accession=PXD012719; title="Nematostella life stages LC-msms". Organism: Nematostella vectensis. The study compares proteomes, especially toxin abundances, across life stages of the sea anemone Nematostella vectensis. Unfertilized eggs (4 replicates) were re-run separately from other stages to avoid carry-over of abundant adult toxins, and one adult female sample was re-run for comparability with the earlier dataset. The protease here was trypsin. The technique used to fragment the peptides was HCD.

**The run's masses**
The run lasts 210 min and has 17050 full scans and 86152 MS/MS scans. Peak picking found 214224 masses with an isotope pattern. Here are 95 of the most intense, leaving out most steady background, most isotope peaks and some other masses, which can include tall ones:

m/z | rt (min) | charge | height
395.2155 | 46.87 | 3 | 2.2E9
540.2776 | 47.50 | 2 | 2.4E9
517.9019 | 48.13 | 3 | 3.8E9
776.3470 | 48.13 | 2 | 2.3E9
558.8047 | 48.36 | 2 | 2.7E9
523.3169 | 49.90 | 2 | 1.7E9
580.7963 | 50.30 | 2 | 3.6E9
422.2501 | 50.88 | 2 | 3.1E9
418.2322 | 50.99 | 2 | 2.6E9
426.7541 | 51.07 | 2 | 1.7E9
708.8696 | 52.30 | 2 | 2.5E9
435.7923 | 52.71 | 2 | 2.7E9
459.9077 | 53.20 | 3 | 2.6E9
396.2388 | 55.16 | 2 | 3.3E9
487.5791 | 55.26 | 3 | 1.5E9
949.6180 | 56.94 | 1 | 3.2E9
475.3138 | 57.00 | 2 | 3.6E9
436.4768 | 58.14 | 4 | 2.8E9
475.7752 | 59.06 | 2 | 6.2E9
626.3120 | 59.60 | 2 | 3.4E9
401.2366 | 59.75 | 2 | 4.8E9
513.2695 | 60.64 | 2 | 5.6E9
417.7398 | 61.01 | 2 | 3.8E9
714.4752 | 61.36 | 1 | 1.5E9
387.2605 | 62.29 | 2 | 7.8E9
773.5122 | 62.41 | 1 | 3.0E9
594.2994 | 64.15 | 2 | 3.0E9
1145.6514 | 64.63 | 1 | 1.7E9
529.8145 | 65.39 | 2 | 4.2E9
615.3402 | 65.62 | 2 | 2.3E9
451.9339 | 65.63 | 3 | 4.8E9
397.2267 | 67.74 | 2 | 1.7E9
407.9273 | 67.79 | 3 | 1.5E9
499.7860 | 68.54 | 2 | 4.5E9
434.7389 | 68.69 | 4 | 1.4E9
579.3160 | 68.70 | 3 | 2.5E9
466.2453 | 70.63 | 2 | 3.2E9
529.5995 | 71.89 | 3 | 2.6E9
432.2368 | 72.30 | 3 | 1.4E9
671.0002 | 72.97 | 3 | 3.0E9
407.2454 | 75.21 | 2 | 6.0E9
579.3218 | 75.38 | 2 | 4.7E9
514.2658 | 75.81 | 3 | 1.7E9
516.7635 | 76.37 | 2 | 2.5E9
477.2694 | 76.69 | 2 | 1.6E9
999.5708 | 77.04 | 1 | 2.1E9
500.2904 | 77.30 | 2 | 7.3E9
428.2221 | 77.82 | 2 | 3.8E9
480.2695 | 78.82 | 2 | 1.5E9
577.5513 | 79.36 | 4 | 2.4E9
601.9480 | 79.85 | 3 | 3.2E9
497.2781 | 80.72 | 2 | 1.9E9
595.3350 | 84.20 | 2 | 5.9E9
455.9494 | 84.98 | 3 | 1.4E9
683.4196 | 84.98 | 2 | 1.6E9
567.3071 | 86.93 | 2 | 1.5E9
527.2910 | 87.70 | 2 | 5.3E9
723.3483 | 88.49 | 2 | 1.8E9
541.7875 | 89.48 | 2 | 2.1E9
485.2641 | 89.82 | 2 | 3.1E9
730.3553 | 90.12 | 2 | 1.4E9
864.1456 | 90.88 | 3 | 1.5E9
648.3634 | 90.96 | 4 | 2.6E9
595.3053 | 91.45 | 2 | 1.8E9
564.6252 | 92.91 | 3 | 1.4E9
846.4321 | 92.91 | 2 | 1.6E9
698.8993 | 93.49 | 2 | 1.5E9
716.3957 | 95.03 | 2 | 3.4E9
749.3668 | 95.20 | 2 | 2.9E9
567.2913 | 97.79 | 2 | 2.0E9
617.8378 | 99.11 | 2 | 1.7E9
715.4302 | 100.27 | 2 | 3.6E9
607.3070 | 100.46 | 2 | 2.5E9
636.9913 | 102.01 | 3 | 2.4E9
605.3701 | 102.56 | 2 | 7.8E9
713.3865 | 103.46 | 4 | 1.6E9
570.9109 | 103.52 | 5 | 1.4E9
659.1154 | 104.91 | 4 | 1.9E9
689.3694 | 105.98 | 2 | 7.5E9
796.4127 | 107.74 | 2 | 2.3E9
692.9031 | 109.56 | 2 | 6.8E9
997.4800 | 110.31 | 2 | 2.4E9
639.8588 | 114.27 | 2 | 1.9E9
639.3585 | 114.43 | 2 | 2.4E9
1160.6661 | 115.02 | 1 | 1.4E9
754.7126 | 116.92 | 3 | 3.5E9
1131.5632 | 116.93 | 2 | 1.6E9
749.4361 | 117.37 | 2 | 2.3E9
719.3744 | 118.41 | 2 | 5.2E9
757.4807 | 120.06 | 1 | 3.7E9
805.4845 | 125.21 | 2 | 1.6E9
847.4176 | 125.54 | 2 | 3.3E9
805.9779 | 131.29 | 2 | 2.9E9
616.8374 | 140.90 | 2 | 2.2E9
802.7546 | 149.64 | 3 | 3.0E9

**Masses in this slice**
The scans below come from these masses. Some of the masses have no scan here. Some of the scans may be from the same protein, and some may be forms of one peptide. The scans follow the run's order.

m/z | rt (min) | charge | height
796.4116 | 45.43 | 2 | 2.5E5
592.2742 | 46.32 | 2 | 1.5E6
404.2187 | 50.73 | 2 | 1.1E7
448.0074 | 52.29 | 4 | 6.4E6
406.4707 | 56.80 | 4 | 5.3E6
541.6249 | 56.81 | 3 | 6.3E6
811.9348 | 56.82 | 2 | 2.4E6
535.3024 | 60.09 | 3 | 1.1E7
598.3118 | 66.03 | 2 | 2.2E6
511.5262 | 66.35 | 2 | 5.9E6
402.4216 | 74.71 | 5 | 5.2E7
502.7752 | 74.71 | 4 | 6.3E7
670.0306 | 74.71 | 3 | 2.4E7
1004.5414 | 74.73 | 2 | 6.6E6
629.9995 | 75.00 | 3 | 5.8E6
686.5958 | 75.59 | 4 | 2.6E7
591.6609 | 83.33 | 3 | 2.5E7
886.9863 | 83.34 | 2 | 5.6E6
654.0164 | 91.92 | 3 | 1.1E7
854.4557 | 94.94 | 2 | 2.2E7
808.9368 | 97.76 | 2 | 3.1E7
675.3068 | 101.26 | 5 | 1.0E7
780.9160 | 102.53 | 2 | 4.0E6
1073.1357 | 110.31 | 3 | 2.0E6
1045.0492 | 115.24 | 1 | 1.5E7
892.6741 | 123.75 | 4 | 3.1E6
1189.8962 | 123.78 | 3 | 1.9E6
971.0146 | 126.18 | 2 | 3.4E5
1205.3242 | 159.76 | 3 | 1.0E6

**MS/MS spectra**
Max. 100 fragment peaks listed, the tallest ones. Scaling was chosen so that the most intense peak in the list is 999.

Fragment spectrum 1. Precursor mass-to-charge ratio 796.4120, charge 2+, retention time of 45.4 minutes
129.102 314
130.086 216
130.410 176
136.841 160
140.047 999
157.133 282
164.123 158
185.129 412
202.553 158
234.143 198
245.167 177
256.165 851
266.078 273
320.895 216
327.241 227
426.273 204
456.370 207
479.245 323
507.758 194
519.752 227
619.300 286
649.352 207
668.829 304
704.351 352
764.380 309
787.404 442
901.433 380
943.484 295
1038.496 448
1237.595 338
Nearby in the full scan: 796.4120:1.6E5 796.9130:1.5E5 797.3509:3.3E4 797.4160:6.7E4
Peak assignments:
129.102,y1-H2O
130.086,y1-NH3
157.133,a2
185.129,b2
234.143,y2
256.165,b3
426.273,b5
479.245,y5
507.758,b10(2+)
519.752,y10(2+)
619.300,y12(2+)
649.352,y7
668.829,y13(2+)
704.351,y14(2+)
764.380,y8
787.404,p-H2O(2+)
901.433,y9
943.484,b9
1038.496,y10
1237.595,y12
Ranked matches:
  ALAVAQHHDAVSGTSK (99%)
Protein: Alpha-mannosidase (NEMVEDRAFT_v1g244860, A7SFA1)

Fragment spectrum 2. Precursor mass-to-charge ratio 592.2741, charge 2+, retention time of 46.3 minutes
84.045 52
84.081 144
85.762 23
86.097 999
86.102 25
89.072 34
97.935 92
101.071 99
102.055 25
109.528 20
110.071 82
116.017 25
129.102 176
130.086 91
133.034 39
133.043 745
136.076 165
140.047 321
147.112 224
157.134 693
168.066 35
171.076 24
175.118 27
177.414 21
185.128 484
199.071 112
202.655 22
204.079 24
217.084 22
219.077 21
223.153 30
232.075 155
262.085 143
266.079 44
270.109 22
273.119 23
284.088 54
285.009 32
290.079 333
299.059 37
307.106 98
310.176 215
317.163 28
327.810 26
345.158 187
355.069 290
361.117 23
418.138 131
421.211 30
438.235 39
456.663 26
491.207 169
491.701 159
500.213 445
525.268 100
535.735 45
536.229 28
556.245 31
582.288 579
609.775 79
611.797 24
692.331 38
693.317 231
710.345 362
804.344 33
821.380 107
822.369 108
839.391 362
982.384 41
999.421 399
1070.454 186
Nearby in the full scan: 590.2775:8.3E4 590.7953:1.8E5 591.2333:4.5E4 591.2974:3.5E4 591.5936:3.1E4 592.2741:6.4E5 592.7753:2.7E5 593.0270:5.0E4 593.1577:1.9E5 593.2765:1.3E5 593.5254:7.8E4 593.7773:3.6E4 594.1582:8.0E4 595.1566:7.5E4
Peak assignments:
84.045,E-H2O immonium
84.081,K-NH3 immonium
86.097,L/I immonium
101.071,Q immonium
102.055,E immonium
129.102,y1-H2O
130.086,y1-NH3
133.043,C(cam) immonium
136.076,Y immonium
147.112,y1
157.134,a2
185.128,b2
204.079,internal-AC[Carbamidomethyl]-CO
232.075,internal-AC[Carbamidomethyl]
262.085,internal-C[Carbamidomethyl]E-CO
273.119,internal-QGS
290.079,internal-C[Carbamidomethyl]E
310.176,y2
317.163,a3
345.158,b3
361.117,internal-AC[Carbamidomethyl]E
418.138,internal-C[Carbamidomethyl]EQ
421.211,y3-NH3
438.235,y3
491.207,y8-H2O(2+)
491.701,y8-NH3(2+)
500.213,y8(2+)
525.268,y4
535.735,y9(2+)
582.288,y5
692.331,y6-H2O
693.317,y6-NH3
710.345,y6
821.380,y7-H2O
822.369,y7-NH3
839.391,y7
999.421,y8
1070.454,y9
Ranked matches:
  LAC[Carbamidomethyl]EQGSQYK (99%)
Protein: Alpha-mannosidase (NEMVEDRAFT_v1g244860, A7SFA1)

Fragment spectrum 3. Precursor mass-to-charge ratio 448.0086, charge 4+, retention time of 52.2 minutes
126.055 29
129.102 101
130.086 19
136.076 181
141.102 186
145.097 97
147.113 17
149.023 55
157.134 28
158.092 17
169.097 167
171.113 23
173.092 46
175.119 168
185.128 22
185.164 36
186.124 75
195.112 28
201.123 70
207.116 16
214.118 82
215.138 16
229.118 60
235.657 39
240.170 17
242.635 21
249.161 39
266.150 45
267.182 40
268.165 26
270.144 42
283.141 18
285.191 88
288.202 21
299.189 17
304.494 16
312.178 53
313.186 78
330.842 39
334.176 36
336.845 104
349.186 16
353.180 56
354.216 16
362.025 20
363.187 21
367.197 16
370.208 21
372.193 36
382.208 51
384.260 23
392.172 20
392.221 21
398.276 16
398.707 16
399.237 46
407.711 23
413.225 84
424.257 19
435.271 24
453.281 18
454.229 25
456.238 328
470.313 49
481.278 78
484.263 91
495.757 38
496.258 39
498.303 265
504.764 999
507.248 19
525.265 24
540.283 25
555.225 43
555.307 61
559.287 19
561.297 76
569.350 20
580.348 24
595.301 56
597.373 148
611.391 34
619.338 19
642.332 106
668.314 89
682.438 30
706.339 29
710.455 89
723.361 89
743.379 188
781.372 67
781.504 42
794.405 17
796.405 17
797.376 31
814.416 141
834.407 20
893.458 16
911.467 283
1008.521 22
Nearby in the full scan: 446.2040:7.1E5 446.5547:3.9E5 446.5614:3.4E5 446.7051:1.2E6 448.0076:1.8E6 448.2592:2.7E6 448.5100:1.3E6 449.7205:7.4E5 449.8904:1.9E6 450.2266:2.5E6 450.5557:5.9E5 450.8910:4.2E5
Peak assignments:
145.097,internal-AT-CO
157.134,internal-LA-CO
158.092,y1-NH3
169.097,b2-NH3
173.092,internal-AT
175.119,y1
185.128,internal-LA
186.124,b2
195.112,internal-PP
207.116,y3(2+)
214.118,internal-VN
242.635,y4(2+)
266.150,internal-APP
267.182,b3-H2O
268.165,b3-NH3
270.144,internal-PAT
285.191,b3
299.189,b6(2+)
304.494,y9(3+)
312.178,y2
313.186,internal-VNV
336.845,y10(3+)
363.187,y7-H2O(2+)
367.197,internal-PPAT
372.193,y7(2+)
382.208,b4-NH3
398.707,y8-H2O(2+)
399.237,b4
407.711,y8(2+)
413.225,y3
454.229,internal-PPATS
456.238,y9(2+)
481.278,b5-NH3
484.263,y4
495.757,y10-H2O(2+)
496.258,y10-H2O(2+) iso1
498.303,b5
504.764,y10(2+)
525.265,internal-PPATSA
540.283,y11(2+)
580.348,b6-NH3
597.373,b6
642.332,y6
710.455,b7
743.379,y7
796.405,y8-H2O
814.416,y8
893.458,y9-H2O
911.467,y9
1008.521,y10
Ranked matches:
  GKVNVVLAPPATSAATHR (99%)
Protein: Alpha-mannosidase (NEMVEDRAFT_v1g244860, A7SFA1)

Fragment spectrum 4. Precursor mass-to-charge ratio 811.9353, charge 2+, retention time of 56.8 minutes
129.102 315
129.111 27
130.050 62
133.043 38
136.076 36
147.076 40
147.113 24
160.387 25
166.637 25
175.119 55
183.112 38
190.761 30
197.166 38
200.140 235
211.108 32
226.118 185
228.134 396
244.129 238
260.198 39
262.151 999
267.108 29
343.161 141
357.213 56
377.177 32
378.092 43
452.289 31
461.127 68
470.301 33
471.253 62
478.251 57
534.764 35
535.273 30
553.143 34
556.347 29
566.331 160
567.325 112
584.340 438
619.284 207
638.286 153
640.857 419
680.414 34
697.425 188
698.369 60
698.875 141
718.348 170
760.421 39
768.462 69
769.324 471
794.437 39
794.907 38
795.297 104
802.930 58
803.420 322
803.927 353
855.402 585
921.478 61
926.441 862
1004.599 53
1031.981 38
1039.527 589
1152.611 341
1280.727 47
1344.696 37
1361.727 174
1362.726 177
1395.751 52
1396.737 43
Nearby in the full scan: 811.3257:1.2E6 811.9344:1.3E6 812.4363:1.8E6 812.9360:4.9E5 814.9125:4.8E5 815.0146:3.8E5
Peak assignments:
175.119,y1
200.140,a2
211.108,b2-NH3
228.134,b2
244.129,internal-DK
262.151,y2
343.161,b3
357.213,internal-LDK
377.177,y3
471.253,b4
556.347,a5
566.331,b5-H2O
584.340,b5
619.284,y5
640.857,y11(2+)
697.425,b6
698.369,y12(2+)
718.348,y6
768.462,b7
802.930,p-H2O(2+)
803.420,p-NH3(2+)
803.927,p-NH3(2+) iso1
855.402,y7
926.441,y8
1039.527,y9
1152.611,y10
1344.696,b12-NH3
1361.727,b12
1362.726,b12 iso1
Ranked matches:
  NLDKLIAHVNQDSR (99%)
Protein: Alpha-mannosidase (NEMVEDRAFT_v1g244860, A7SFA1)

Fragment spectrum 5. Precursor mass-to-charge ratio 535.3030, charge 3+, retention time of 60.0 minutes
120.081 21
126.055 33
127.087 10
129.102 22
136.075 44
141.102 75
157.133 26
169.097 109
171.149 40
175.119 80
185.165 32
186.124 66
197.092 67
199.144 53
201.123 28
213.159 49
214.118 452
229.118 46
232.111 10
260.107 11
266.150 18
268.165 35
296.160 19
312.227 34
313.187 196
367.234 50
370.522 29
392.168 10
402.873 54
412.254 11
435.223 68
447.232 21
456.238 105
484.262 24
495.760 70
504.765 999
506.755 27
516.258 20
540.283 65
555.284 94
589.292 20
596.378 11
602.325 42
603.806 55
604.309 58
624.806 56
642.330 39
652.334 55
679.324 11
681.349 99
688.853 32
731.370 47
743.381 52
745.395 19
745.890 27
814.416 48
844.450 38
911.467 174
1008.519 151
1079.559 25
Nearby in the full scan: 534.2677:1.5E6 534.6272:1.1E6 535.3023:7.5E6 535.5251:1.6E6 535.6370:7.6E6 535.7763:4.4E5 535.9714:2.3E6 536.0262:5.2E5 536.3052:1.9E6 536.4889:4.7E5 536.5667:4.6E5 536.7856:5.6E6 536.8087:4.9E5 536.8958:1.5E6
Relative to scan 3, this peptide measures about 185.12 Da lighter. Shared peaks include that scan's y6, y7, y8, y9, y9(2+), y10, y10(2+) and y11(2+). Shifted by that mass: scan 3's b4 to 214.118 (b2 here), b5 to 313.187 (b3 here), b6 to 412.254 (b4 here).
Peak assignments:
141.102,internal-AP-CO
169.097,internal-AP
171.149,internal-VV-CO
175.119,y1
185.165,internal-VL-CO
186.124,a2
197.092,b2-NH3
199.144,internal-VV
213.159,internal-VL
214.118,b2
266.150,internal-APP
296.160,b3-NH3
312.227,internal-VVL
313.187,b3
412.254,b4
447.232,y9-H2O(2+)
456.238,y9(2+)
484.262,y4
495.760,y10-H2O(2+)
504.765,y10(2+)
540.283,y11(2+)
596.378,b6
642.330,y6
743.381,y7
814.416,y8
911.467,y9
1008.519,y10
1079.559,y11
Ranked matches:
  VNVVLAPPATSAATHR (99%)
Protein: Alpha-mannosidase (NEMVEDRAFT_v1g244860, A7SFA1)

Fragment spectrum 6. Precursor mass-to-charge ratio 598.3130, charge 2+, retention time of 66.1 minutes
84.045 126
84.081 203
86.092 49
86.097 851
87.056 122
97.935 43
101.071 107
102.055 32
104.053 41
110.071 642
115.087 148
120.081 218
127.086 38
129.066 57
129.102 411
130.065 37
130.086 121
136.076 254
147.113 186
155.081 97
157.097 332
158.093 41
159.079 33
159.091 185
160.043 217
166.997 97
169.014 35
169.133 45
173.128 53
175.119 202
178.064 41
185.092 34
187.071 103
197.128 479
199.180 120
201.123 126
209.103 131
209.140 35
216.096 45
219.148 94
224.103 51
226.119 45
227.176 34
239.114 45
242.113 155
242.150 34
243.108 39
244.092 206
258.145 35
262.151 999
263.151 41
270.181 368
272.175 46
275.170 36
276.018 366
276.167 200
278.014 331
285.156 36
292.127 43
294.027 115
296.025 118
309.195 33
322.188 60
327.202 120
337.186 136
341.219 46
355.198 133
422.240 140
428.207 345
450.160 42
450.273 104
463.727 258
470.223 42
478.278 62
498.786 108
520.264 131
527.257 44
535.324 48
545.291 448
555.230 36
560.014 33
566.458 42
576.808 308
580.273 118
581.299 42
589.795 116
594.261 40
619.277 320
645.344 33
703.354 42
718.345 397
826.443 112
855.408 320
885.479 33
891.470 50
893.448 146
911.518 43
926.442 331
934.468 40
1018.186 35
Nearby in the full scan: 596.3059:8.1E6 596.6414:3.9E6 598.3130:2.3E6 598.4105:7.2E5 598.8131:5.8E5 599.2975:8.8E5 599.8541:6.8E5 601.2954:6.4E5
Against scan 4, the neutral mass is about 427.24 Da lighter. Shared peaks include scan 4's y1, y2, y5, y6, y7 and y8. Shifted by that mass: that scan's b5 to 157.097 (b1 here), b6 to 270.181 (b2 here), b7 to 341.219 (b3 here), b12 to 934.468 (b8 here).
Peak assignments:
84.045,Q-NH3 immonium
86.097,L/I immonium
87.056,N immonium
101.071,Q immonium
110.071,H immonium
129.102,a1
157.097,b1
158.093,y1-NH3
175.119,y1
209.103,internal-AH
216.096,internal-QD-CO
243.108,internal-NQ
244.092,internal-QD
262.151,y2
270.181,b2
322.188,internal-IAH
341.219,b3
428.207,y7(2+)
463.727,y8(2+)
478.278,b4
520.264,y9(2+)
589.795,p-NH3(2+)
619.277,y5
718.345,y6
855.408,y7
926.442,y8
934.468,b8
Ranked matches:
  [Carbamyl]-LIAHVNQDSR (85%)
Protein: Alpha-mannosidase (NEMVEDRAFT_v1g244860, A7SFA1)

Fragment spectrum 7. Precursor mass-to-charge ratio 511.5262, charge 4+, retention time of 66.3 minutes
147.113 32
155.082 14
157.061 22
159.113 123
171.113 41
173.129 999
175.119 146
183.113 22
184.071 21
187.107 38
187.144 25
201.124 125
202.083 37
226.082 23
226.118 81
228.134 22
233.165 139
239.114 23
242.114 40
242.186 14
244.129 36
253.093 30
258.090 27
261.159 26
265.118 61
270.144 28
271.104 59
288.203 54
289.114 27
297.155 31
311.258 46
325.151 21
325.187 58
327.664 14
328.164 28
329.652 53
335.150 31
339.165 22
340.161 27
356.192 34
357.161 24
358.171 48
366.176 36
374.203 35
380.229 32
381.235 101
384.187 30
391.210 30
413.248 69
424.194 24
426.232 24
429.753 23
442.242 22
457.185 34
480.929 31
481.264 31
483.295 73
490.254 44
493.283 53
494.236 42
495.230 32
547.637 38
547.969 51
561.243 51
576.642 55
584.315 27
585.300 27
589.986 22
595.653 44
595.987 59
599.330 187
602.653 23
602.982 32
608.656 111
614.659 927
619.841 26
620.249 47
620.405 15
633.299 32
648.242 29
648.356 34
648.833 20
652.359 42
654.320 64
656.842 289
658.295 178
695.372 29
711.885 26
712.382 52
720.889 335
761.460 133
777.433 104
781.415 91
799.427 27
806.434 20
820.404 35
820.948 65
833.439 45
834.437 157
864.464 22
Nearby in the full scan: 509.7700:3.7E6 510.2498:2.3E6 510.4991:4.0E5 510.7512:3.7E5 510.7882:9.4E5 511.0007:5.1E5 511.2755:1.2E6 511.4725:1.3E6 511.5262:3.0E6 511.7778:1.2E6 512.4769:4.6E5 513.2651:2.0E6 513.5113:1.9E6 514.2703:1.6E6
Peak assignments:
159.113,internal-SV-CO
171.113,internal-LG
173.129,a2
175.119,y1
183.113,b2-H2O
184.071,internal-GGS-H2O
187.107,internal-SV
201.124,b2
202.083,internal-GGS
228.134,internal-LGG
242.186,internal-LK
244.129,internal-KD
289.114,internal-GGSS
297.155,b4-H2O
384.187,b5-H2O
413.248,y6(2+)
480.929,y12(3+)
481.264,y12(3+) iso1
547.637,y14(3+)
547.969,y14(3+) iso1
576.642,y15(3+)
595.653,y16(3+)
595.987,y16(3+) iso1
599.330,y10(2+)
614.659,y17(3+)
652.359,y18(3+)
656.842,y11(2+)
695.372,y5-NH3
711.885,y12-H2O(2+)
712.382,y12-NH3(2+)
720.889,y12(2+)
777.433,y13(2+)
820.948,y14(2+)
864.464,y15(2+)
Ranked matches:
  SLGGSSLKDGSVELMLHRR isolated at M+1 (99%)
Protein: Alpha-mannosidase (NEMVEDRAFT_v1g244860, A7SFA1)

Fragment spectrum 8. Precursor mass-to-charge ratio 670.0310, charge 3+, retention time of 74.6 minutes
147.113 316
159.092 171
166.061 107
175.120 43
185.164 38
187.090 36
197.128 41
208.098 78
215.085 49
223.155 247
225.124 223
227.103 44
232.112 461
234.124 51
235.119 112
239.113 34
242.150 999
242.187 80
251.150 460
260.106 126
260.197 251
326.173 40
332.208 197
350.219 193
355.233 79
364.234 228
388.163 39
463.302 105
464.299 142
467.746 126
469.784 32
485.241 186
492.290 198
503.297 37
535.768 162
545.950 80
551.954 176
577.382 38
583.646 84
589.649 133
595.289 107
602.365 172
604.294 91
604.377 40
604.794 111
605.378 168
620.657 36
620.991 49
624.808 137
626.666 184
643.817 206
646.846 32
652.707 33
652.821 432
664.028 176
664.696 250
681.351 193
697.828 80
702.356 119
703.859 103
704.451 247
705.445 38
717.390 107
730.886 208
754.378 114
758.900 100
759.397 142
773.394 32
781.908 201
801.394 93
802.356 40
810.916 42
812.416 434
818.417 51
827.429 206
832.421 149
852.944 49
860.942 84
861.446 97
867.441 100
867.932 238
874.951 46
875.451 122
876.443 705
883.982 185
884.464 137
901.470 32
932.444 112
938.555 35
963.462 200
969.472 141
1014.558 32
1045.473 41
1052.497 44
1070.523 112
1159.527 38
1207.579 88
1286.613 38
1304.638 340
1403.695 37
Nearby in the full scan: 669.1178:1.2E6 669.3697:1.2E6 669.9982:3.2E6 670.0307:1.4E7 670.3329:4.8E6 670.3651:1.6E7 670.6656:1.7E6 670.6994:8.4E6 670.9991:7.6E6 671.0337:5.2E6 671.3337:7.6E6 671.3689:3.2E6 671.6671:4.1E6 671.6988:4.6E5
Peak assignments:
147.113,y1
159.092,W immonium
197.128,internal-VP
223.155,internal-IH-CO
225.124,b2-NH3
235.119,internal-PH
239.113,internal-HT
242.150,b2
242.187,y2-H2O
251.150,internal-IH
260.197,y2
350.219,internal-HIV
355.233,b3
364.234,internal-IHI
463.302,internal-IHIV
464.299,a4
469.784,b8(2+)
485.241,y8(2+)
492.290,b4
503.297,y4
535.768,y9(2+)
551.954,y14(3+)
577.382,a5
589.649,y15(3+)
595.289,y10-H2O(2+)
602.365,y5
604.294,y10(2+)
604.794,y10(2+) iso1
605.378,b5
643.817,y11-H2O(2+)
652.821,y11(2+)
664.028,p-H2O(3+)
702.356,y12(2+)
703.859,b12(2+)
704.451,b6
717.390,y6
758.900,y13(2+)
759.397,y13(2+) iso1
773.394,b14-NH3(2+)
781.908,b14(2+)
818.417,y14-H2O(2+)
827.429,y14(2+)
832.421,y7
874.951,b15(2+)
875.451,y15-NH3(2+)
883.982,y15(2+)
938.555,b8
969.472,y8
1070.523,y9
1207.579,y10
1286.613,y11-H2O
1304.638,y11
1403.695,y12
Ranked matches:
  LQIHIVPHTHDDVGWLK (99%)
Protein: Alpha-mannosidase (NEMVEDRAFT_v1g244860, A7SFA1)

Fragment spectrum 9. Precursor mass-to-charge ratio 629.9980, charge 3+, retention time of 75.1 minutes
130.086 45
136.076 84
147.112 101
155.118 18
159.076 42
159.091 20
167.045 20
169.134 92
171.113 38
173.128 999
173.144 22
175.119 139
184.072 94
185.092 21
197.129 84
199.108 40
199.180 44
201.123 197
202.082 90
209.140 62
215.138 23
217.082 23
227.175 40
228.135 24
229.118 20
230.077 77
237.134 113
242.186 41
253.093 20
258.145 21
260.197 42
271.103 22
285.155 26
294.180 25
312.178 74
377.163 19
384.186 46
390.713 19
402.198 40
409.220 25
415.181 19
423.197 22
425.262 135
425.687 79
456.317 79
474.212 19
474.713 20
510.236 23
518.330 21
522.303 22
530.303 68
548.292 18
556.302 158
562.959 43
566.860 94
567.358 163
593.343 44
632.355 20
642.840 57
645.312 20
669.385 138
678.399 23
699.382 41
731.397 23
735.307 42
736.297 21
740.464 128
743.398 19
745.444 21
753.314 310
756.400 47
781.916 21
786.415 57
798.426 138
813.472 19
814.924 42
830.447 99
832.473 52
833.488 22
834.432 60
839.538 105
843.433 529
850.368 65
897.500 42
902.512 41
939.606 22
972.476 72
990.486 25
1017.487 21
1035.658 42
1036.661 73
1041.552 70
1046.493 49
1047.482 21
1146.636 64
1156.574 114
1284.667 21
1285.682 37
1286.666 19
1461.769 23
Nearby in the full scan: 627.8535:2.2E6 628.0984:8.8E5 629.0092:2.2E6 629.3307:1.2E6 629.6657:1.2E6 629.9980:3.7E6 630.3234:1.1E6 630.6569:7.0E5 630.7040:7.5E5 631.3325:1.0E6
Peak assignments:
171.113,internal-LG
173.128,a2
175.119,y1
184.072,internal-GGS-H2O
201.123,b2
202.082,internal-GGS
228.135,internal-LGG
229.118,internal-VE
242.186,internal-LK
258.145,b3
312.178,y2
384.186,b5-H2O
390.713,y6-H2O(2+)
402.198,b5
425.262,y3
556.302,y4
642.840,y11(2+)
669.385,y5
699.382,y12(2+)
786.415,y14(2+)
798.426,y6
814.924,y15(2+)
834.432,y16-H2O(2+)
843.433,y16(2+)
897.500,y7
1041.552,y9
1156.574,y10
1284.667,y11
1285.682,y11 iso1
Ranked matches:
  SLGGSSLKDGSVELMLHR isolated at M+2 (99%)
Protein: Alpha-mannosidase (NEMVEDRAFT_v1g244860, A7SFA1)

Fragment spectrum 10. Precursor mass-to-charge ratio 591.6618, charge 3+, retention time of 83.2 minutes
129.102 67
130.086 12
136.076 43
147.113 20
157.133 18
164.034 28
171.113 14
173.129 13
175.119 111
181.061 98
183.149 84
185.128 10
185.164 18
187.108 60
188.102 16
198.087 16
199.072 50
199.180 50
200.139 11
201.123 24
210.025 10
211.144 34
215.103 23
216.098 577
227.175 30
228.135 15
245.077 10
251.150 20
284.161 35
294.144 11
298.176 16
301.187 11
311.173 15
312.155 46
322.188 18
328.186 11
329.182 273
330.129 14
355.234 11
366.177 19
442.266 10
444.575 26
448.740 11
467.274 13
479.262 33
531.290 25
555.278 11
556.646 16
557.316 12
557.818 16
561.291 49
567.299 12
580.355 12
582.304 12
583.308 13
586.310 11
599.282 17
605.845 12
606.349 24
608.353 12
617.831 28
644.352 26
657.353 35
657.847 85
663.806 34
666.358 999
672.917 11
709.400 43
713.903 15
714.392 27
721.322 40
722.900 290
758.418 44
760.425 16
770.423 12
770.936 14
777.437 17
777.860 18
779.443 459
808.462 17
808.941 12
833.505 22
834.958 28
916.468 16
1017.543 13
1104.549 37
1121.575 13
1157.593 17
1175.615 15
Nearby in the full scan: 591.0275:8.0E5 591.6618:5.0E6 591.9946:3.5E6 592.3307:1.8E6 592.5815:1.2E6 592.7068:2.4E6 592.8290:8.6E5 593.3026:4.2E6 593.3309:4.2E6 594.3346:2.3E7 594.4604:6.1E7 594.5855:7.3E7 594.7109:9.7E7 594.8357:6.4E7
Peak assignments:
173.129,internal-IS-CO
175.119,y1
183.149,internal-LP-CO
188.102,a2
198.087,b2-H2O
199.072,b2-NH3
199.180,internal-LL-CO
201.123,internal-IS
211.144,internal-LP
216.098,b2
227.175,internal-LL
298.176,internal-PIS
301.187,a3
311.173,b3-H2O
312.155,b3-NH3
329.182,b3
355.234,internal-QLL
442.266,b4
555.278,internal-PISQE
561.291,y9(2+)
617.831,y10(2+)
657.353,y11-H2O(2+)
657.847,y11-NH3(2+)
666.358,y11(2+)
714.392,y12-NH3(2+)
722.900,y12(2+)
770.936,y13-NH3(2+)
777.437,y6
779.443,y13(2+)
834.958,y14-NH3(2+)
1104.549,y9-NH3
1121.575,y9
Ranked matches:
  SQLLPISQETMTLRR (99%)
Protein: Alpha-mannosidase (NEMVEDRAFT_v1g244860, A7SFA1)

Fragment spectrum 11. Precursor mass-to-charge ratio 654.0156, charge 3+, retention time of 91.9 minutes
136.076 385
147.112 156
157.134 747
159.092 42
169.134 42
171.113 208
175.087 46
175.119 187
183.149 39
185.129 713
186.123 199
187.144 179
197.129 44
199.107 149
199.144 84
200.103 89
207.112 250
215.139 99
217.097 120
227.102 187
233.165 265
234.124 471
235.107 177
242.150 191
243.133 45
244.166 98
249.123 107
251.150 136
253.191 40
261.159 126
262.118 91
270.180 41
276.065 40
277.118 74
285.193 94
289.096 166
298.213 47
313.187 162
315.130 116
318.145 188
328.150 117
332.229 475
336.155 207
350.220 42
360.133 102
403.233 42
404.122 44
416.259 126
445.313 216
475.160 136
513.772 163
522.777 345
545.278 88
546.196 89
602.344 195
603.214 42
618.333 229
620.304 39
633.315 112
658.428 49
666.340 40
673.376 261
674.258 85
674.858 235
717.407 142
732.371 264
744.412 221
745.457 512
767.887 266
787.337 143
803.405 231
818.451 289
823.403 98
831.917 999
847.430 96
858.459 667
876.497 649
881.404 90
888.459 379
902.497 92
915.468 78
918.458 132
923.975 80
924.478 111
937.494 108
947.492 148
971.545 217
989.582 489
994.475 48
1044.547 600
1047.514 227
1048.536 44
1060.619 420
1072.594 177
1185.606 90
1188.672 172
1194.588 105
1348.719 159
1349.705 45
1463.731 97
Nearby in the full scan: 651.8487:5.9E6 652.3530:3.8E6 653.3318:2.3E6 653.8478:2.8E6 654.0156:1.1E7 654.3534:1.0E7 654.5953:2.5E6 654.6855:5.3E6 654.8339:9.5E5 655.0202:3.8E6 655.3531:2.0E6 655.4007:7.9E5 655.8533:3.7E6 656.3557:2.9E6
Peak assignments:
147.112,y1
157.134,a2
171.113,internal-IG
185.129,b2
186.123,internal-GK
200.103,internal-QA
242.150,internal-AIG
270.180,internal-VIG
276.065,internal-DC[Carbamidomethyl]
289.096,internal-C[Carbamidomethyl]Q
298.213,b3
313.187,internal-QAL
315.130,internal-GAAD
332.229,y3
360.133,internal-C[Carbamidomethyl]QA
404.122,internal-DC[Carbamidomethyl]Q
445.313,y4
475.160,internal-ADC[Carbamidomethyl]Q
658.428,y6
666.340,y12-NH3(2+)
674.858,y12(2+)
732.371,y13(2+)
745.457,y7
767.887,y14(2+)
803.405,y15(2+)
823.403,y16-NH3(2+)
831.917,y16(2+)
876.497,y8
888.459,y17(2+)
915.468,y18-NH3(2+)
923.975,y18(2+)
924.478,y18(2+) iso1
989.582,y9
1060.619,y10
1188.672,y11
1348.719,y12
1463.731,y13
Ranked matches:
  LAIGAADC[Carbamidomethyl]QALMSNVIGKK (99%)
Protein: Alpha-mannosidase (NEMVEDRAFT_v1g244860, A7SFA1)

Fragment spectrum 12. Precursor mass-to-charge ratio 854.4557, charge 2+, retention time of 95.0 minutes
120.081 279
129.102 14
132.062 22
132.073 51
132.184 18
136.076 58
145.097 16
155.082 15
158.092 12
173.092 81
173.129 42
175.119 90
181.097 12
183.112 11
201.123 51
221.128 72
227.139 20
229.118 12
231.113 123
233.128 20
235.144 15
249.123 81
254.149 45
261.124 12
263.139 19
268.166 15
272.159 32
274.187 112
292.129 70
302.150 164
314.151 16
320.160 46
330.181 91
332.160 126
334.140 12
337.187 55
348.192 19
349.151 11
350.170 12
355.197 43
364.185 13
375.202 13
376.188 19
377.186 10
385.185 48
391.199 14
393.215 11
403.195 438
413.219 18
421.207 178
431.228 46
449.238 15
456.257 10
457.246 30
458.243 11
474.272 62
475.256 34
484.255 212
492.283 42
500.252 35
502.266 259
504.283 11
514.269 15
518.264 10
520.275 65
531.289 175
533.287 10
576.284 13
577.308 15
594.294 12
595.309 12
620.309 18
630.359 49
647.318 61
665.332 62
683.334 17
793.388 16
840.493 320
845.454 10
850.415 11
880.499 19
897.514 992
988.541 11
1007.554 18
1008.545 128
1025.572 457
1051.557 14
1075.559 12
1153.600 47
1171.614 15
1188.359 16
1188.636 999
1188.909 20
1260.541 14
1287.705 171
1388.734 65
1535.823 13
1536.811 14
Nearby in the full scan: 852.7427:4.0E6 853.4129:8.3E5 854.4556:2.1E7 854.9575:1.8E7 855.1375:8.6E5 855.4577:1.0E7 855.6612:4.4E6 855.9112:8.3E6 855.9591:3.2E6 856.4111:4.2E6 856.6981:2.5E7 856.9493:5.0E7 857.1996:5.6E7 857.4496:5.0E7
Peak assignments:
120.081,F immonium
136.076,Y immonium
145.097,a2
155.082,b2-H2O
158.092,y1-NH3
173.092,b2
173.129,internal-TV-CO
175.119,y1
183.112,internal-TV-H2O
201.123,internal-TV
221.128,internal-TF-CO
229.118,internal-EV
231.113,internal-TF-H2O
235.144,internal-VY-CO
249.123,internal-TF
263.139,internal-VY
268.166,internal-GPL
274.187,y2
292.129,internal-YQ
302.150,b3-H2O
320.160,b3
330.181,internal-FTV-H2O
332.160,internal-TFT-H2O
348.192,internal-FTV
349.151,internal-YQG
350.170,internal-TFT
364.185,internal-TVY
391.199,internal-VYQ
393.215,a4
403.195,b4-H2O
421.207,b4
449.238,internal-TFTV
492.283,a5
502.266,b5-H2O
504.283,y9-H2O(2+)
520.275,b5
531.289,y4
630.359,y5
665.332,b6-H2O
683.334,b6
793.388,b7-H2O
840.493,y7
845.454,p-H2O(2+)
850.415,b8-H2O
897.514,y8
1007.554,y9-H2O
1008.545,y9-NH3
1025.572,y9
1171.614,y10-NH3
1188.636,y10
1287.705,y11
1535.823,y13
Ranked matches:
  ATFTVYQGPLVQEVR (99%)
Protein: Alpha-mannosidase (NEMVEDRAFT_v1g244860, A7SFA1)

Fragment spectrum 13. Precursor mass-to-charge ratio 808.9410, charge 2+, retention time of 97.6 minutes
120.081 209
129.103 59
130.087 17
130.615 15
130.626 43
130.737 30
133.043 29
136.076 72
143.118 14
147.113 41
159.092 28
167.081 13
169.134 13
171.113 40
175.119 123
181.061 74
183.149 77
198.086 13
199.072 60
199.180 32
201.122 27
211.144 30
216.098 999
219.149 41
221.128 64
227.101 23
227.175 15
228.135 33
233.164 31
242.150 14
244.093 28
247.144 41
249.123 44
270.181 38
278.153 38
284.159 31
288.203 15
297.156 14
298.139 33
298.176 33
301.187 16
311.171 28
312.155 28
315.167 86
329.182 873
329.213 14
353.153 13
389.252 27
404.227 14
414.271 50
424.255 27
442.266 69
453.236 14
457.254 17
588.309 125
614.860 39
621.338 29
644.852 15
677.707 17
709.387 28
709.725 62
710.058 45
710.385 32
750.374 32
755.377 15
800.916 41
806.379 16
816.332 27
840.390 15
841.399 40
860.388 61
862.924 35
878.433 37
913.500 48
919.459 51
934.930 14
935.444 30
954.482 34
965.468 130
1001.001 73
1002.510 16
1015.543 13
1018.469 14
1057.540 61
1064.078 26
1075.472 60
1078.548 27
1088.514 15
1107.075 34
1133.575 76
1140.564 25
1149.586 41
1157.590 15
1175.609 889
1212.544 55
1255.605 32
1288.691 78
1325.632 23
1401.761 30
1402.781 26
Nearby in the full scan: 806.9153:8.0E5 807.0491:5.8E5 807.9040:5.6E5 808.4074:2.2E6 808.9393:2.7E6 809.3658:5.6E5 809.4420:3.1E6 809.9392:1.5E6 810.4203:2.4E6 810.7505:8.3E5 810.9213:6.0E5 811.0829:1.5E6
Compared with scan 10, the neutral mass is about 156.10 Da lighter. The peaks in common include scan 10's b2, b3, b4 and y1. Moved by the same mass, divided by the ion's charge: scan 10's y6 to 621.338 (y5 here), y9 to 965.468 (y8 here), y11(2+) to 588.309 (y10(2+) here), y12(2+) to 644.852 (y11(2+) here).
Peak assignments:
175.119,y1
183.149,internal-LP-CO
198.086,b2-H2O
199.072,b2-NH3
199.180,internal-LL-CO
201.122,internal-IS
211.144,internal-LP
216.098,b2
227.175,internal-LL
242.150,internal-QL
288.203,y2
298.176,internal-PIS
301.187,a3
311.171,b3-H2O
312.155,b3-NH3
329.182,b3
389.252,y3
414.271,a4
424.255,b4-H2O
442.266,b4
588.309,y10(2+)
621.338,y5
644.852,y11(2+)
750.374,y6
878.433,y7
965.468,y8
1078.548,y9
1157.590,y10-H2O
1175.609,y10
1288.691,y11
1401.761,y12
Ranked matches:
  SQLLPISQETMTLR (99%)
Protein: Alpha-mannosidase (NEMVEDRAFT_v1g244860, A7SFA1)

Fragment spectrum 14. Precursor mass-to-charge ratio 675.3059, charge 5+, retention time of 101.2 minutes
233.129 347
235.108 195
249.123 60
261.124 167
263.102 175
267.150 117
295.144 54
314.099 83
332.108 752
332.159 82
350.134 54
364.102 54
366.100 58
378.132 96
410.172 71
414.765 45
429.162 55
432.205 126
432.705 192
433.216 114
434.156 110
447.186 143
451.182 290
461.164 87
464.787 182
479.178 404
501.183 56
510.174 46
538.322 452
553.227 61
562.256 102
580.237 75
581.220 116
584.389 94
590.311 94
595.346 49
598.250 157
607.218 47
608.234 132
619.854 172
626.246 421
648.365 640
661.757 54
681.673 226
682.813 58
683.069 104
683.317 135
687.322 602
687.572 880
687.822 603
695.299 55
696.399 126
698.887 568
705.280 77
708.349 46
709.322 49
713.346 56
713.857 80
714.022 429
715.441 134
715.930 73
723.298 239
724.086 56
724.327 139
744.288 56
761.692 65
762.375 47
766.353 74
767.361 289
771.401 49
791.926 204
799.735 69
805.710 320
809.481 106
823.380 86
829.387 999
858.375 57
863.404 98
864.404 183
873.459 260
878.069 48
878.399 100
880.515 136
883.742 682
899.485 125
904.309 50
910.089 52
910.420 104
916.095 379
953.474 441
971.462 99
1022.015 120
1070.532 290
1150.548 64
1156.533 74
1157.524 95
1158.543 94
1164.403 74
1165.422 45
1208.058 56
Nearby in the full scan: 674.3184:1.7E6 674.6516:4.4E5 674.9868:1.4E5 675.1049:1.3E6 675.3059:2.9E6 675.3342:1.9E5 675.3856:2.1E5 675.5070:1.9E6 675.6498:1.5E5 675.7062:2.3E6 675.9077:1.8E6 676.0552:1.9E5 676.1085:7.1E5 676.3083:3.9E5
Peak assignments:
233.129,internal-PY-CO
235.108,internal-YA
249.123,internal-FT
261.124,internal-PY
263.102,internal-DF
267.150,internal-FF-CO
295.144,internal-FF
314.099,b3-H2O
332.108,b3
332.159,internal-PYA
350.134,internal-YAD
378.132,internal-DDF
410.172,internal-DFF
447.186,internal-PYAD
451.182,a4
461.164,b4-H2O
464.787,y8(2+)
479.178,b4
510.174,internal-DC[Carbamidomethyl]PH
538.322,y9(2+)
584.389,y5
598.250,a5
607.218,internal-PYADC[Carbamidomethyl]
608.234,b5-H2O
619.854,y10(2+)
626.246,b5
648.365,y11(2+)
681.673,y16(3+)
695.299,a6
698.887,y12(2+)
714.022,y17(3+)
723.298,b6
744.288,internal-PHC[Carbamidomethyl]YW
767.361,y18(3+)
791.926,y13(2+)
805.710,y19(3+)
829.387,y20(3+)
873.459,y14(2+)
883.742,y21(3+)
916.095,y22(3+)
953.474,y15(2+)
1070.532,y17(2+)
1150.548,y18(2+)
1208.058,y19(2+)
Ranked matches:
  TDDFFPYADC[Carbamidomethyl]PHC[Carbamidomethyl]YWTGYFTSRPALKR isolated at M+1 (99%)
Protein: Alpha-mannosidase (NEMVEDRAFT_v1g244860, A7SFA1)

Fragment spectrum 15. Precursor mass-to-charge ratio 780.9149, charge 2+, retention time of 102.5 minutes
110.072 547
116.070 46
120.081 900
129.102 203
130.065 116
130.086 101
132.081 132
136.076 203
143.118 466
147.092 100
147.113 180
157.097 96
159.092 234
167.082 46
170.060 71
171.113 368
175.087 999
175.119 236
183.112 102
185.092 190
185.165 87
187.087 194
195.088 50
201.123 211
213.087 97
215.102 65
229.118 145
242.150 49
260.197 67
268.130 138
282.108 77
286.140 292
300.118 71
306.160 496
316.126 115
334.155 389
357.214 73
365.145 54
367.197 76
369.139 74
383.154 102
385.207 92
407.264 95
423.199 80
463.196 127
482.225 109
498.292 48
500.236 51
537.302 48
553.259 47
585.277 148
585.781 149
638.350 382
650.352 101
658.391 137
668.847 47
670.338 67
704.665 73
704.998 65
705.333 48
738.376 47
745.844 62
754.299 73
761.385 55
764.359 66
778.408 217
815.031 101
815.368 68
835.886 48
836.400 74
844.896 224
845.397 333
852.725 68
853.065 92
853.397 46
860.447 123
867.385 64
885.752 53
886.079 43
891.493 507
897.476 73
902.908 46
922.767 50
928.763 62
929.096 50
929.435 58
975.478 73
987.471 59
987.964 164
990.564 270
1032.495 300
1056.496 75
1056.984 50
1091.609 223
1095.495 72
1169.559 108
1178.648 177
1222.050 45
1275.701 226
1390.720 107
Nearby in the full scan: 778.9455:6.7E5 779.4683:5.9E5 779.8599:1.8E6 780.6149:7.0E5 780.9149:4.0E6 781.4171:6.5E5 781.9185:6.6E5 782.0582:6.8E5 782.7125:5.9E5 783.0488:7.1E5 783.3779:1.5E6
Peak assignments:
120.081,F immonium
129.102,y1-H2O
130.086,y1-NH3
143.118,a2
147.113,y1
171.113,b2
260.197,y2
268.130,b3-H2O
282.108,internal-DPS-H2O
286.140,b3
300.118,internal-DPS
385.207,internal-PSTV
407.264,y3
498.292,internal-PSTVI
537.302,y9-H2O(2+)
553.259,b6-H2O
638.350,y11(2+)
650.352,y5
670.338,b7
761.385,y6-NH3
778.408,y6
891.493,y7
990.564,y8
1091.609,y9
1178.648,y10
1275.701,y11
1390.720,y12
Ranked matches:
  AVDPSTVIQNEFIK (99%)
Protein: Alpha-mannosidase (NEMVEDRAFT_v1g244860, A7SFA1)

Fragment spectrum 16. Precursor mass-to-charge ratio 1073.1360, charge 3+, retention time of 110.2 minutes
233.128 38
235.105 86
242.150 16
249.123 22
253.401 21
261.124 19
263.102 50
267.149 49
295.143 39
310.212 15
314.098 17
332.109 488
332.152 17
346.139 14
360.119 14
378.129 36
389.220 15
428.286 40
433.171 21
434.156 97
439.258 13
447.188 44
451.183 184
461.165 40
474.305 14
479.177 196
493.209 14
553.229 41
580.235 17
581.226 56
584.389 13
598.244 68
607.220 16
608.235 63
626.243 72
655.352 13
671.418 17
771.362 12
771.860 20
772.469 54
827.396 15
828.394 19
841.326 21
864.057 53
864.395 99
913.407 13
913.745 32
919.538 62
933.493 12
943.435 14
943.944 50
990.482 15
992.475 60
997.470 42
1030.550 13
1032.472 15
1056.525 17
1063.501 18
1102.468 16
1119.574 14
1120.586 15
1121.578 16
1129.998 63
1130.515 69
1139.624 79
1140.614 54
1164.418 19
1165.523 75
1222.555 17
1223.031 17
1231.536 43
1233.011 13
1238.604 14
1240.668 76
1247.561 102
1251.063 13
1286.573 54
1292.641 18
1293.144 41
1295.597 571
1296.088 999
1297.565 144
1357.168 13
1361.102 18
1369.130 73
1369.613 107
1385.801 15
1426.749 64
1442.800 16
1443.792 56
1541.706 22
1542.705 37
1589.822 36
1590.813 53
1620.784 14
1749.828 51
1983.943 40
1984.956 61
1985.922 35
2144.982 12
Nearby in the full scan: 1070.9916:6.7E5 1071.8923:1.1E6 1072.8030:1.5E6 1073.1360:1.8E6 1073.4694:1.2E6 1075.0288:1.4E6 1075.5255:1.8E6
Peak assignments:
233.128,internal-PY-CO
235.105,internal-YA
249.123,internal-FT
261.124,internal-PY
263.102,internal-DF
267.149,internal-FF-CO
295.143,internal-FF
314.098,b3-H2O
332.109,b3
378.129,internal-DDF
428.286,y4
447.188,internal-PYAD
451.183,a4
461.165,b4-H2O
479.177,b4
584.389,y5
607.220,internal-PYADC[Carbamidomethyl]
608.235,b5-H2O
626.243,b5
671.418,y6
772.469,y7
919.538,y8
943.944,y15(2+)
992.475,y16(2+)
1063.501,y17-H2O(2+)
1129.998,y18(2+)
1139.624,y10
1165.523,y19(2+)
1240.668,y11
1286.573,y21-H2O(2+)
1295.597,y21(2+)
1296.088,y21(2+) iso1
1369.130,y22(2+)
1426.749,y12
1589.822,y13
1590.813,y13 iso1
1749.828,y14
1983.943,y16
1984.956,y16 iso1
Ranked matches:
  TDDFFPYADC[Carbamidomethyl]PHC[Carbamidomethyl]YWTGYFTSRPALK isolated at M+2 (99%)
Protein: Alpha-mannosidase (NEMVEDRAFT_v1g244860, A7SFA1)

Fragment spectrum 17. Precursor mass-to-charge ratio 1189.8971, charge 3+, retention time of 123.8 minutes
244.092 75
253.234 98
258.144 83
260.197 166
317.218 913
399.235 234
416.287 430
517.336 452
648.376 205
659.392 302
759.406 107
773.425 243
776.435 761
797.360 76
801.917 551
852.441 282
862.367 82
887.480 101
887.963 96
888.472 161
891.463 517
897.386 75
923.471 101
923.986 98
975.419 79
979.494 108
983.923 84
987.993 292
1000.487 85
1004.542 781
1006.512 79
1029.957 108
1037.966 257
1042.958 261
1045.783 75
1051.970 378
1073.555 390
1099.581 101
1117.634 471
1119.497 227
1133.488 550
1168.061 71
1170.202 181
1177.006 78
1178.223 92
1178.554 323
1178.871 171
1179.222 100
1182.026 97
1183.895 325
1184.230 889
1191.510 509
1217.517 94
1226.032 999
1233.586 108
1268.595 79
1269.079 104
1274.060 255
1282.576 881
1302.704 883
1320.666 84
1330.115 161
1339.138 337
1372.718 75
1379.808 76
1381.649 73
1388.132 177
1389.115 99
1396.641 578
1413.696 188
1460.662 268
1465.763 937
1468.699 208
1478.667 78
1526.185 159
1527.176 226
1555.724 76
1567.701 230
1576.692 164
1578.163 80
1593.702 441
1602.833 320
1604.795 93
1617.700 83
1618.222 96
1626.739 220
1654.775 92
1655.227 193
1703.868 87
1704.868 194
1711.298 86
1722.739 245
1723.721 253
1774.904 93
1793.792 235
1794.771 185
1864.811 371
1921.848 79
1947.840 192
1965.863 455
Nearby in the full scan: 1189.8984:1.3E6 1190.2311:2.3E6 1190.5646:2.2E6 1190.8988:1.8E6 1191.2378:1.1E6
Peak assignments:
244.092,internal-DQ
258.144,internal-TVG
260.197,y2
317.218,y3
399.235,b3
416.287,y4
517.336,y5
648.376,y6
659.392,b5
759.406,y7-NH3
773.425,b6
776.435,y7
797.360,b13(2+)
801.917,y14(2+)
852.441,y15(2+)
887.480,b8
887.963,y16(2+)
888.472,y16(2+) iso1
891.463,y8
897.386,b15(2+)
923.471,y17(2+)
979.494,y18-NH3(2+)
987.993,y18(2+)
1004.542,y9
1042.958,b18-H2O(2+)
1051.970,b18(2+)
1073.555,b9
1117.634,y10
1133.488,b19(2+)
1168.061,y21(2+)
1183.895,p-H2O(3+)
1184.230,p-NH3(3+)
1217.517,b21-NH3(2+)
1226.032,b21(2+)
1233.586,b10
1274.060,b22-NH3(2+)
1282.576,b22(2+)
1302.704,y12
1330.115,b23-H2O(2+)
1339.138,b23(2+)
1388.132,b24-NH3(2+)
1389.115,y25-H2O(2+)
1396.641,b24(2+)
1460.662,b25(2+)
1465.763,y13
1478.667,b12
1526.185,b26(2+)
1567.701,b27-H2O(2+)
1576.692,b27(2+)
1593.702,b13
1602.833,y14
1617.700,b28-NH3(2+)
1654.775,b29(2+)
1703.868,y15
1711.298,b30(2+)
1722.739,b14
1774.904,y16
1793.792,b15
1864.811,b16
1947.840,b17-H2O
1965.863,b17
Ranked matches:
  RLEFINGGWC[Carbamidomethyl]MNDEAATHYNAIIDQMTVGLK (99%)
Protein: Alpha-mannosidase (NEMVEDRAFT_v1g244860, A7SFA1)

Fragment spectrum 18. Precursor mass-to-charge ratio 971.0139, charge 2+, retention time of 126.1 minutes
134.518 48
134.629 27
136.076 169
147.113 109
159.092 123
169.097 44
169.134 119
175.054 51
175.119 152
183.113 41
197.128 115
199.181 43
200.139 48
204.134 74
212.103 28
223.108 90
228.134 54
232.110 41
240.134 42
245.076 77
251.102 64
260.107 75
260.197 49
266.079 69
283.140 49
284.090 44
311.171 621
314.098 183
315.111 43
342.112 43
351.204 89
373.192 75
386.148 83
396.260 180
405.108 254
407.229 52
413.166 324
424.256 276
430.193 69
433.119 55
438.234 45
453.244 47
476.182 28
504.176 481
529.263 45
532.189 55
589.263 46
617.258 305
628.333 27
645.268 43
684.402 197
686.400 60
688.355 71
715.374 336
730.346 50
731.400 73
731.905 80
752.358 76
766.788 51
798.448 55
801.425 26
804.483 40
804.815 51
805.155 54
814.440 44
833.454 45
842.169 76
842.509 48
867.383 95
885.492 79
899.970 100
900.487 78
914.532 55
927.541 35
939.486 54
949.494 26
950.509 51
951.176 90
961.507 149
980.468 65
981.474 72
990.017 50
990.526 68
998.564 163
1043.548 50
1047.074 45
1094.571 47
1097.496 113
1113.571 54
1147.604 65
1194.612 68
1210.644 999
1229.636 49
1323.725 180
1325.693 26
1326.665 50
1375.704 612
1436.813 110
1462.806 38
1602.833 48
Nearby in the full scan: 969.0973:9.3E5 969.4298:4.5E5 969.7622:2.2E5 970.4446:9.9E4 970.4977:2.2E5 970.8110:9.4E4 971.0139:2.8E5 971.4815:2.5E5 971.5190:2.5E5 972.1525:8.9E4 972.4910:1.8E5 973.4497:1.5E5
Peak assignments:
136.076,Y immonium
147.113,y1
240.134,b2
260.197,y2
453.244,b4
684.402,y7
688.355,y13(2+)
798.448,y8
899.970,y17(2+)
961.507,y9
1043.548,y10-NH3
1147.604,y11
1375.704,y13
1602.833,y15
Ranked matches:
  [Carbamyl]-VPVNLPMSVYNPQGAAIK (85%)
Protein: Alpha-mannosidase (NEMVEDRAFT_v1g244860, A7SFA1)

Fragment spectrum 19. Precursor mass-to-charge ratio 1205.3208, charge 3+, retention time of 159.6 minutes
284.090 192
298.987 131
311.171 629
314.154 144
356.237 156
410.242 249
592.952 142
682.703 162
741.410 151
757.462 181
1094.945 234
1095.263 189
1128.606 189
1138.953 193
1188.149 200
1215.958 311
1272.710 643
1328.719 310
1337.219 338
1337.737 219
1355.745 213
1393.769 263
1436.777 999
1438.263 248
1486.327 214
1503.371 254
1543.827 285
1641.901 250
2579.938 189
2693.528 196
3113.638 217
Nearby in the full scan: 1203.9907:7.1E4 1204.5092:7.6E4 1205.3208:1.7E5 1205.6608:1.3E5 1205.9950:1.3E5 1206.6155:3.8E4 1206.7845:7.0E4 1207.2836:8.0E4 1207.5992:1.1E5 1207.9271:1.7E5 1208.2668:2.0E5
Peak assignments:
311.171,internal-PVN
314.154,b3-H2O
410.242,internal-PVNV
741.410,b7
757.462,y7
1272.710,y23(2+)
1328.719,y24-NH3(2+)
1337.219,y24(2+)
1337.737,y12-H2O
1355.745,y12
1393.769,y25(2+)
1543.827,y28(2+)
1641.901,y30(2+)
3113.638,b29
Ranked matches:
  LSMPVNVSLQ[Deamidated]GLFTDLEVSKVEELNLAANQLLK (30%)
  LSMPVNVSLQGLFTDLEVSKVEELNLAANQLLK isolated at M+1 (30%)
  LSMPVN[Deamidated]VSLQGLFTDLEVSKVEELNLAANQLLK (20%)
Protein: Alpha-mannosidase (NEMVEDRAFT_v1g244860, A7SFA1)

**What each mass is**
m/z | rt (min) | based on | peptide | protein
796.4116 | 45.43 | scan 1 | ALAVAQHHDAVSGTSK | Alpha-mannosidase (A7SFA1)
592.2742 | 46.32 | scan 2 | LAC[Carbamidomethyl]EQGSQYK | Alpha-mannosidase (A7SFA1)
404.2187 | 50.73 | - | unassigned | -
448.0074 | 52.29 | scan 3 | GKVNVVLAPPATSAATHR | Alpha-mannosidase (A7SFA1)
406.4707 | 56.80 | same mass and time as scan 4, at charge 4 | NLDKLIAHVNQDSR | Alpha-mannosidase (A7SFA1)
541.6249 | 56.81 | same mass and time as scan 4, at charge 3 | NLDKLIAHVNQDSR | Alpha-mannosidase (A7SFA1)
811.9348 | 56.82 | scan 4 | NLDKLIAHVNQDSR | Alpha-mannosidase (A7SFA1)
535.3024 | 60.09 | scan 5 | VNVVLAPPATSAATHR | Alpha-mannosidase (A7SFA1)
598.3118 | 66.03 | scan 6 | [Carbamyl]-LIAHVNQDSR | Alpha-mannosidase (A7SFA1)
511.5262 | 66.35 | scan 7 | SLGGSSLKDGSVELMLHRR isolated at M+1 | Alpha-mannosidase (A7SFA1)
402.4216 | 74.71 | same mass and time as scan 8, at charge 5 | LQIHIVPHTHDDVGWLK | Alpha-mannosidase (A7SFA1)
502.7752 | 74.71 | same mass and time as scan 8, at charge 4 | LQIHIVPHTHDDVGWLK | Alpha-mannosidase (A7SFA1)
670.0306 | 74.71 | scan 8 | LQIHIVPHTHDDVGWLK | Alpha-mannosidase (A7SFA1)
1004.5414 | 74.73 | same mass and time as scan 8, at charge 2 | LQIHIVPHTHDDVGWLK | Alpha-mannosidase (A7SFA1)
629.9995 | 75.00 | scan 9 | SLGGSSLKDGSVELMLHR isolated at M+2 | Alpha-mannosidase (A7SFA1)
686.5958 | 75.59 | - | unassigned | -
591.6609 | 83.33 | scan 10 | SQLLPISQETMTLRR | Alpha-mannosidase (A7SFA1)
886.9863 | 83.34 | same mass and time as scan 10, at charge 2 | SQLLPISQETMTLRR | Alpha-mannosidase (A7SFA1)
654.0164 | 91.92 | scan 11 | LAIGAADC[Carbamidomethyl]QALMSNVIGKK | Alpha-mannosidase (A7SFA1)
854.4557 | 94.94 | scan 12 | ATFTVYQGPLVQEVR | Alpha-mannosidase (A7SFA1)
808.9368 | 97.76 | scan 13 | SQLLPISQETMTLR | Alpha-mannosidase (A7SFA1)
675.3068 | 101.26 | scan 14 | TDDFFPYADC[Carbamidomethyl]PHC[Carbamidomethyl]YWTGYFTSRPALKR isolated at M+1 | Alpha-mannosidase (A7SFA1)
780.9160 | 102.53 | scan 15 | AVDPSTVIQNEFIK | Alpha-mannosidase (A7SFA1)
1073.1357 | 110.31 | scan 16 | TDDFFPYADC[Carbamidomethyl]PHC[Carbamidomethyl]YWTGYFTSRPALK isolated at M+2 | Alpha-mannosidase (A7SFA1)
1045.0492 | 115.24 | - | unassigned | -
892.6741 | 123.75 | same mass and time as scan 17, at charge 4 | RLEFINGGWC[Carbamidomethyl]MNDEAATHYNAIIDQMTVGLK | Alpha-mannosidase (A7SFA1)
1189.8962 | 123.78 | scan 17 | RLEFINGGWC[Carbamidomethyl]MNDEAATHYNAIIDQMTVGLK | Alpha-mannosidase (A7SFA1)
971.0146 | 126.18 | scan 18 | [Carbamyl]-VPVNLPMSVYNPQGAAIK | Alpha-mannosidase (A7SFA1)
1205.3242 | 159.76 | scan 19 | LSMPVNVSLQ[Deamidated]GLFTDLEVSKVEELNLAANQLLK (modification uncertain) | Alpha-mannosidase (A7SFA1)

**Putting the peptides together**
- Scans 1, 2, 3, 4, 5, 6, 7, 8, 9, 10, 11, 12, 13, 14, 15, 16, 17, 18 and 19: 19 peptides of Alpha-mannosidase (NEMVEDRAFT_v1g244860, A7SFA1). These scans cover residues 40-56, 124-154, 277-286, 309-322, 348-374, 409-424, 435-453, 503-535, 579-592, 654-668, 774-792, 819-836 and 907-939 of its 1018 residues.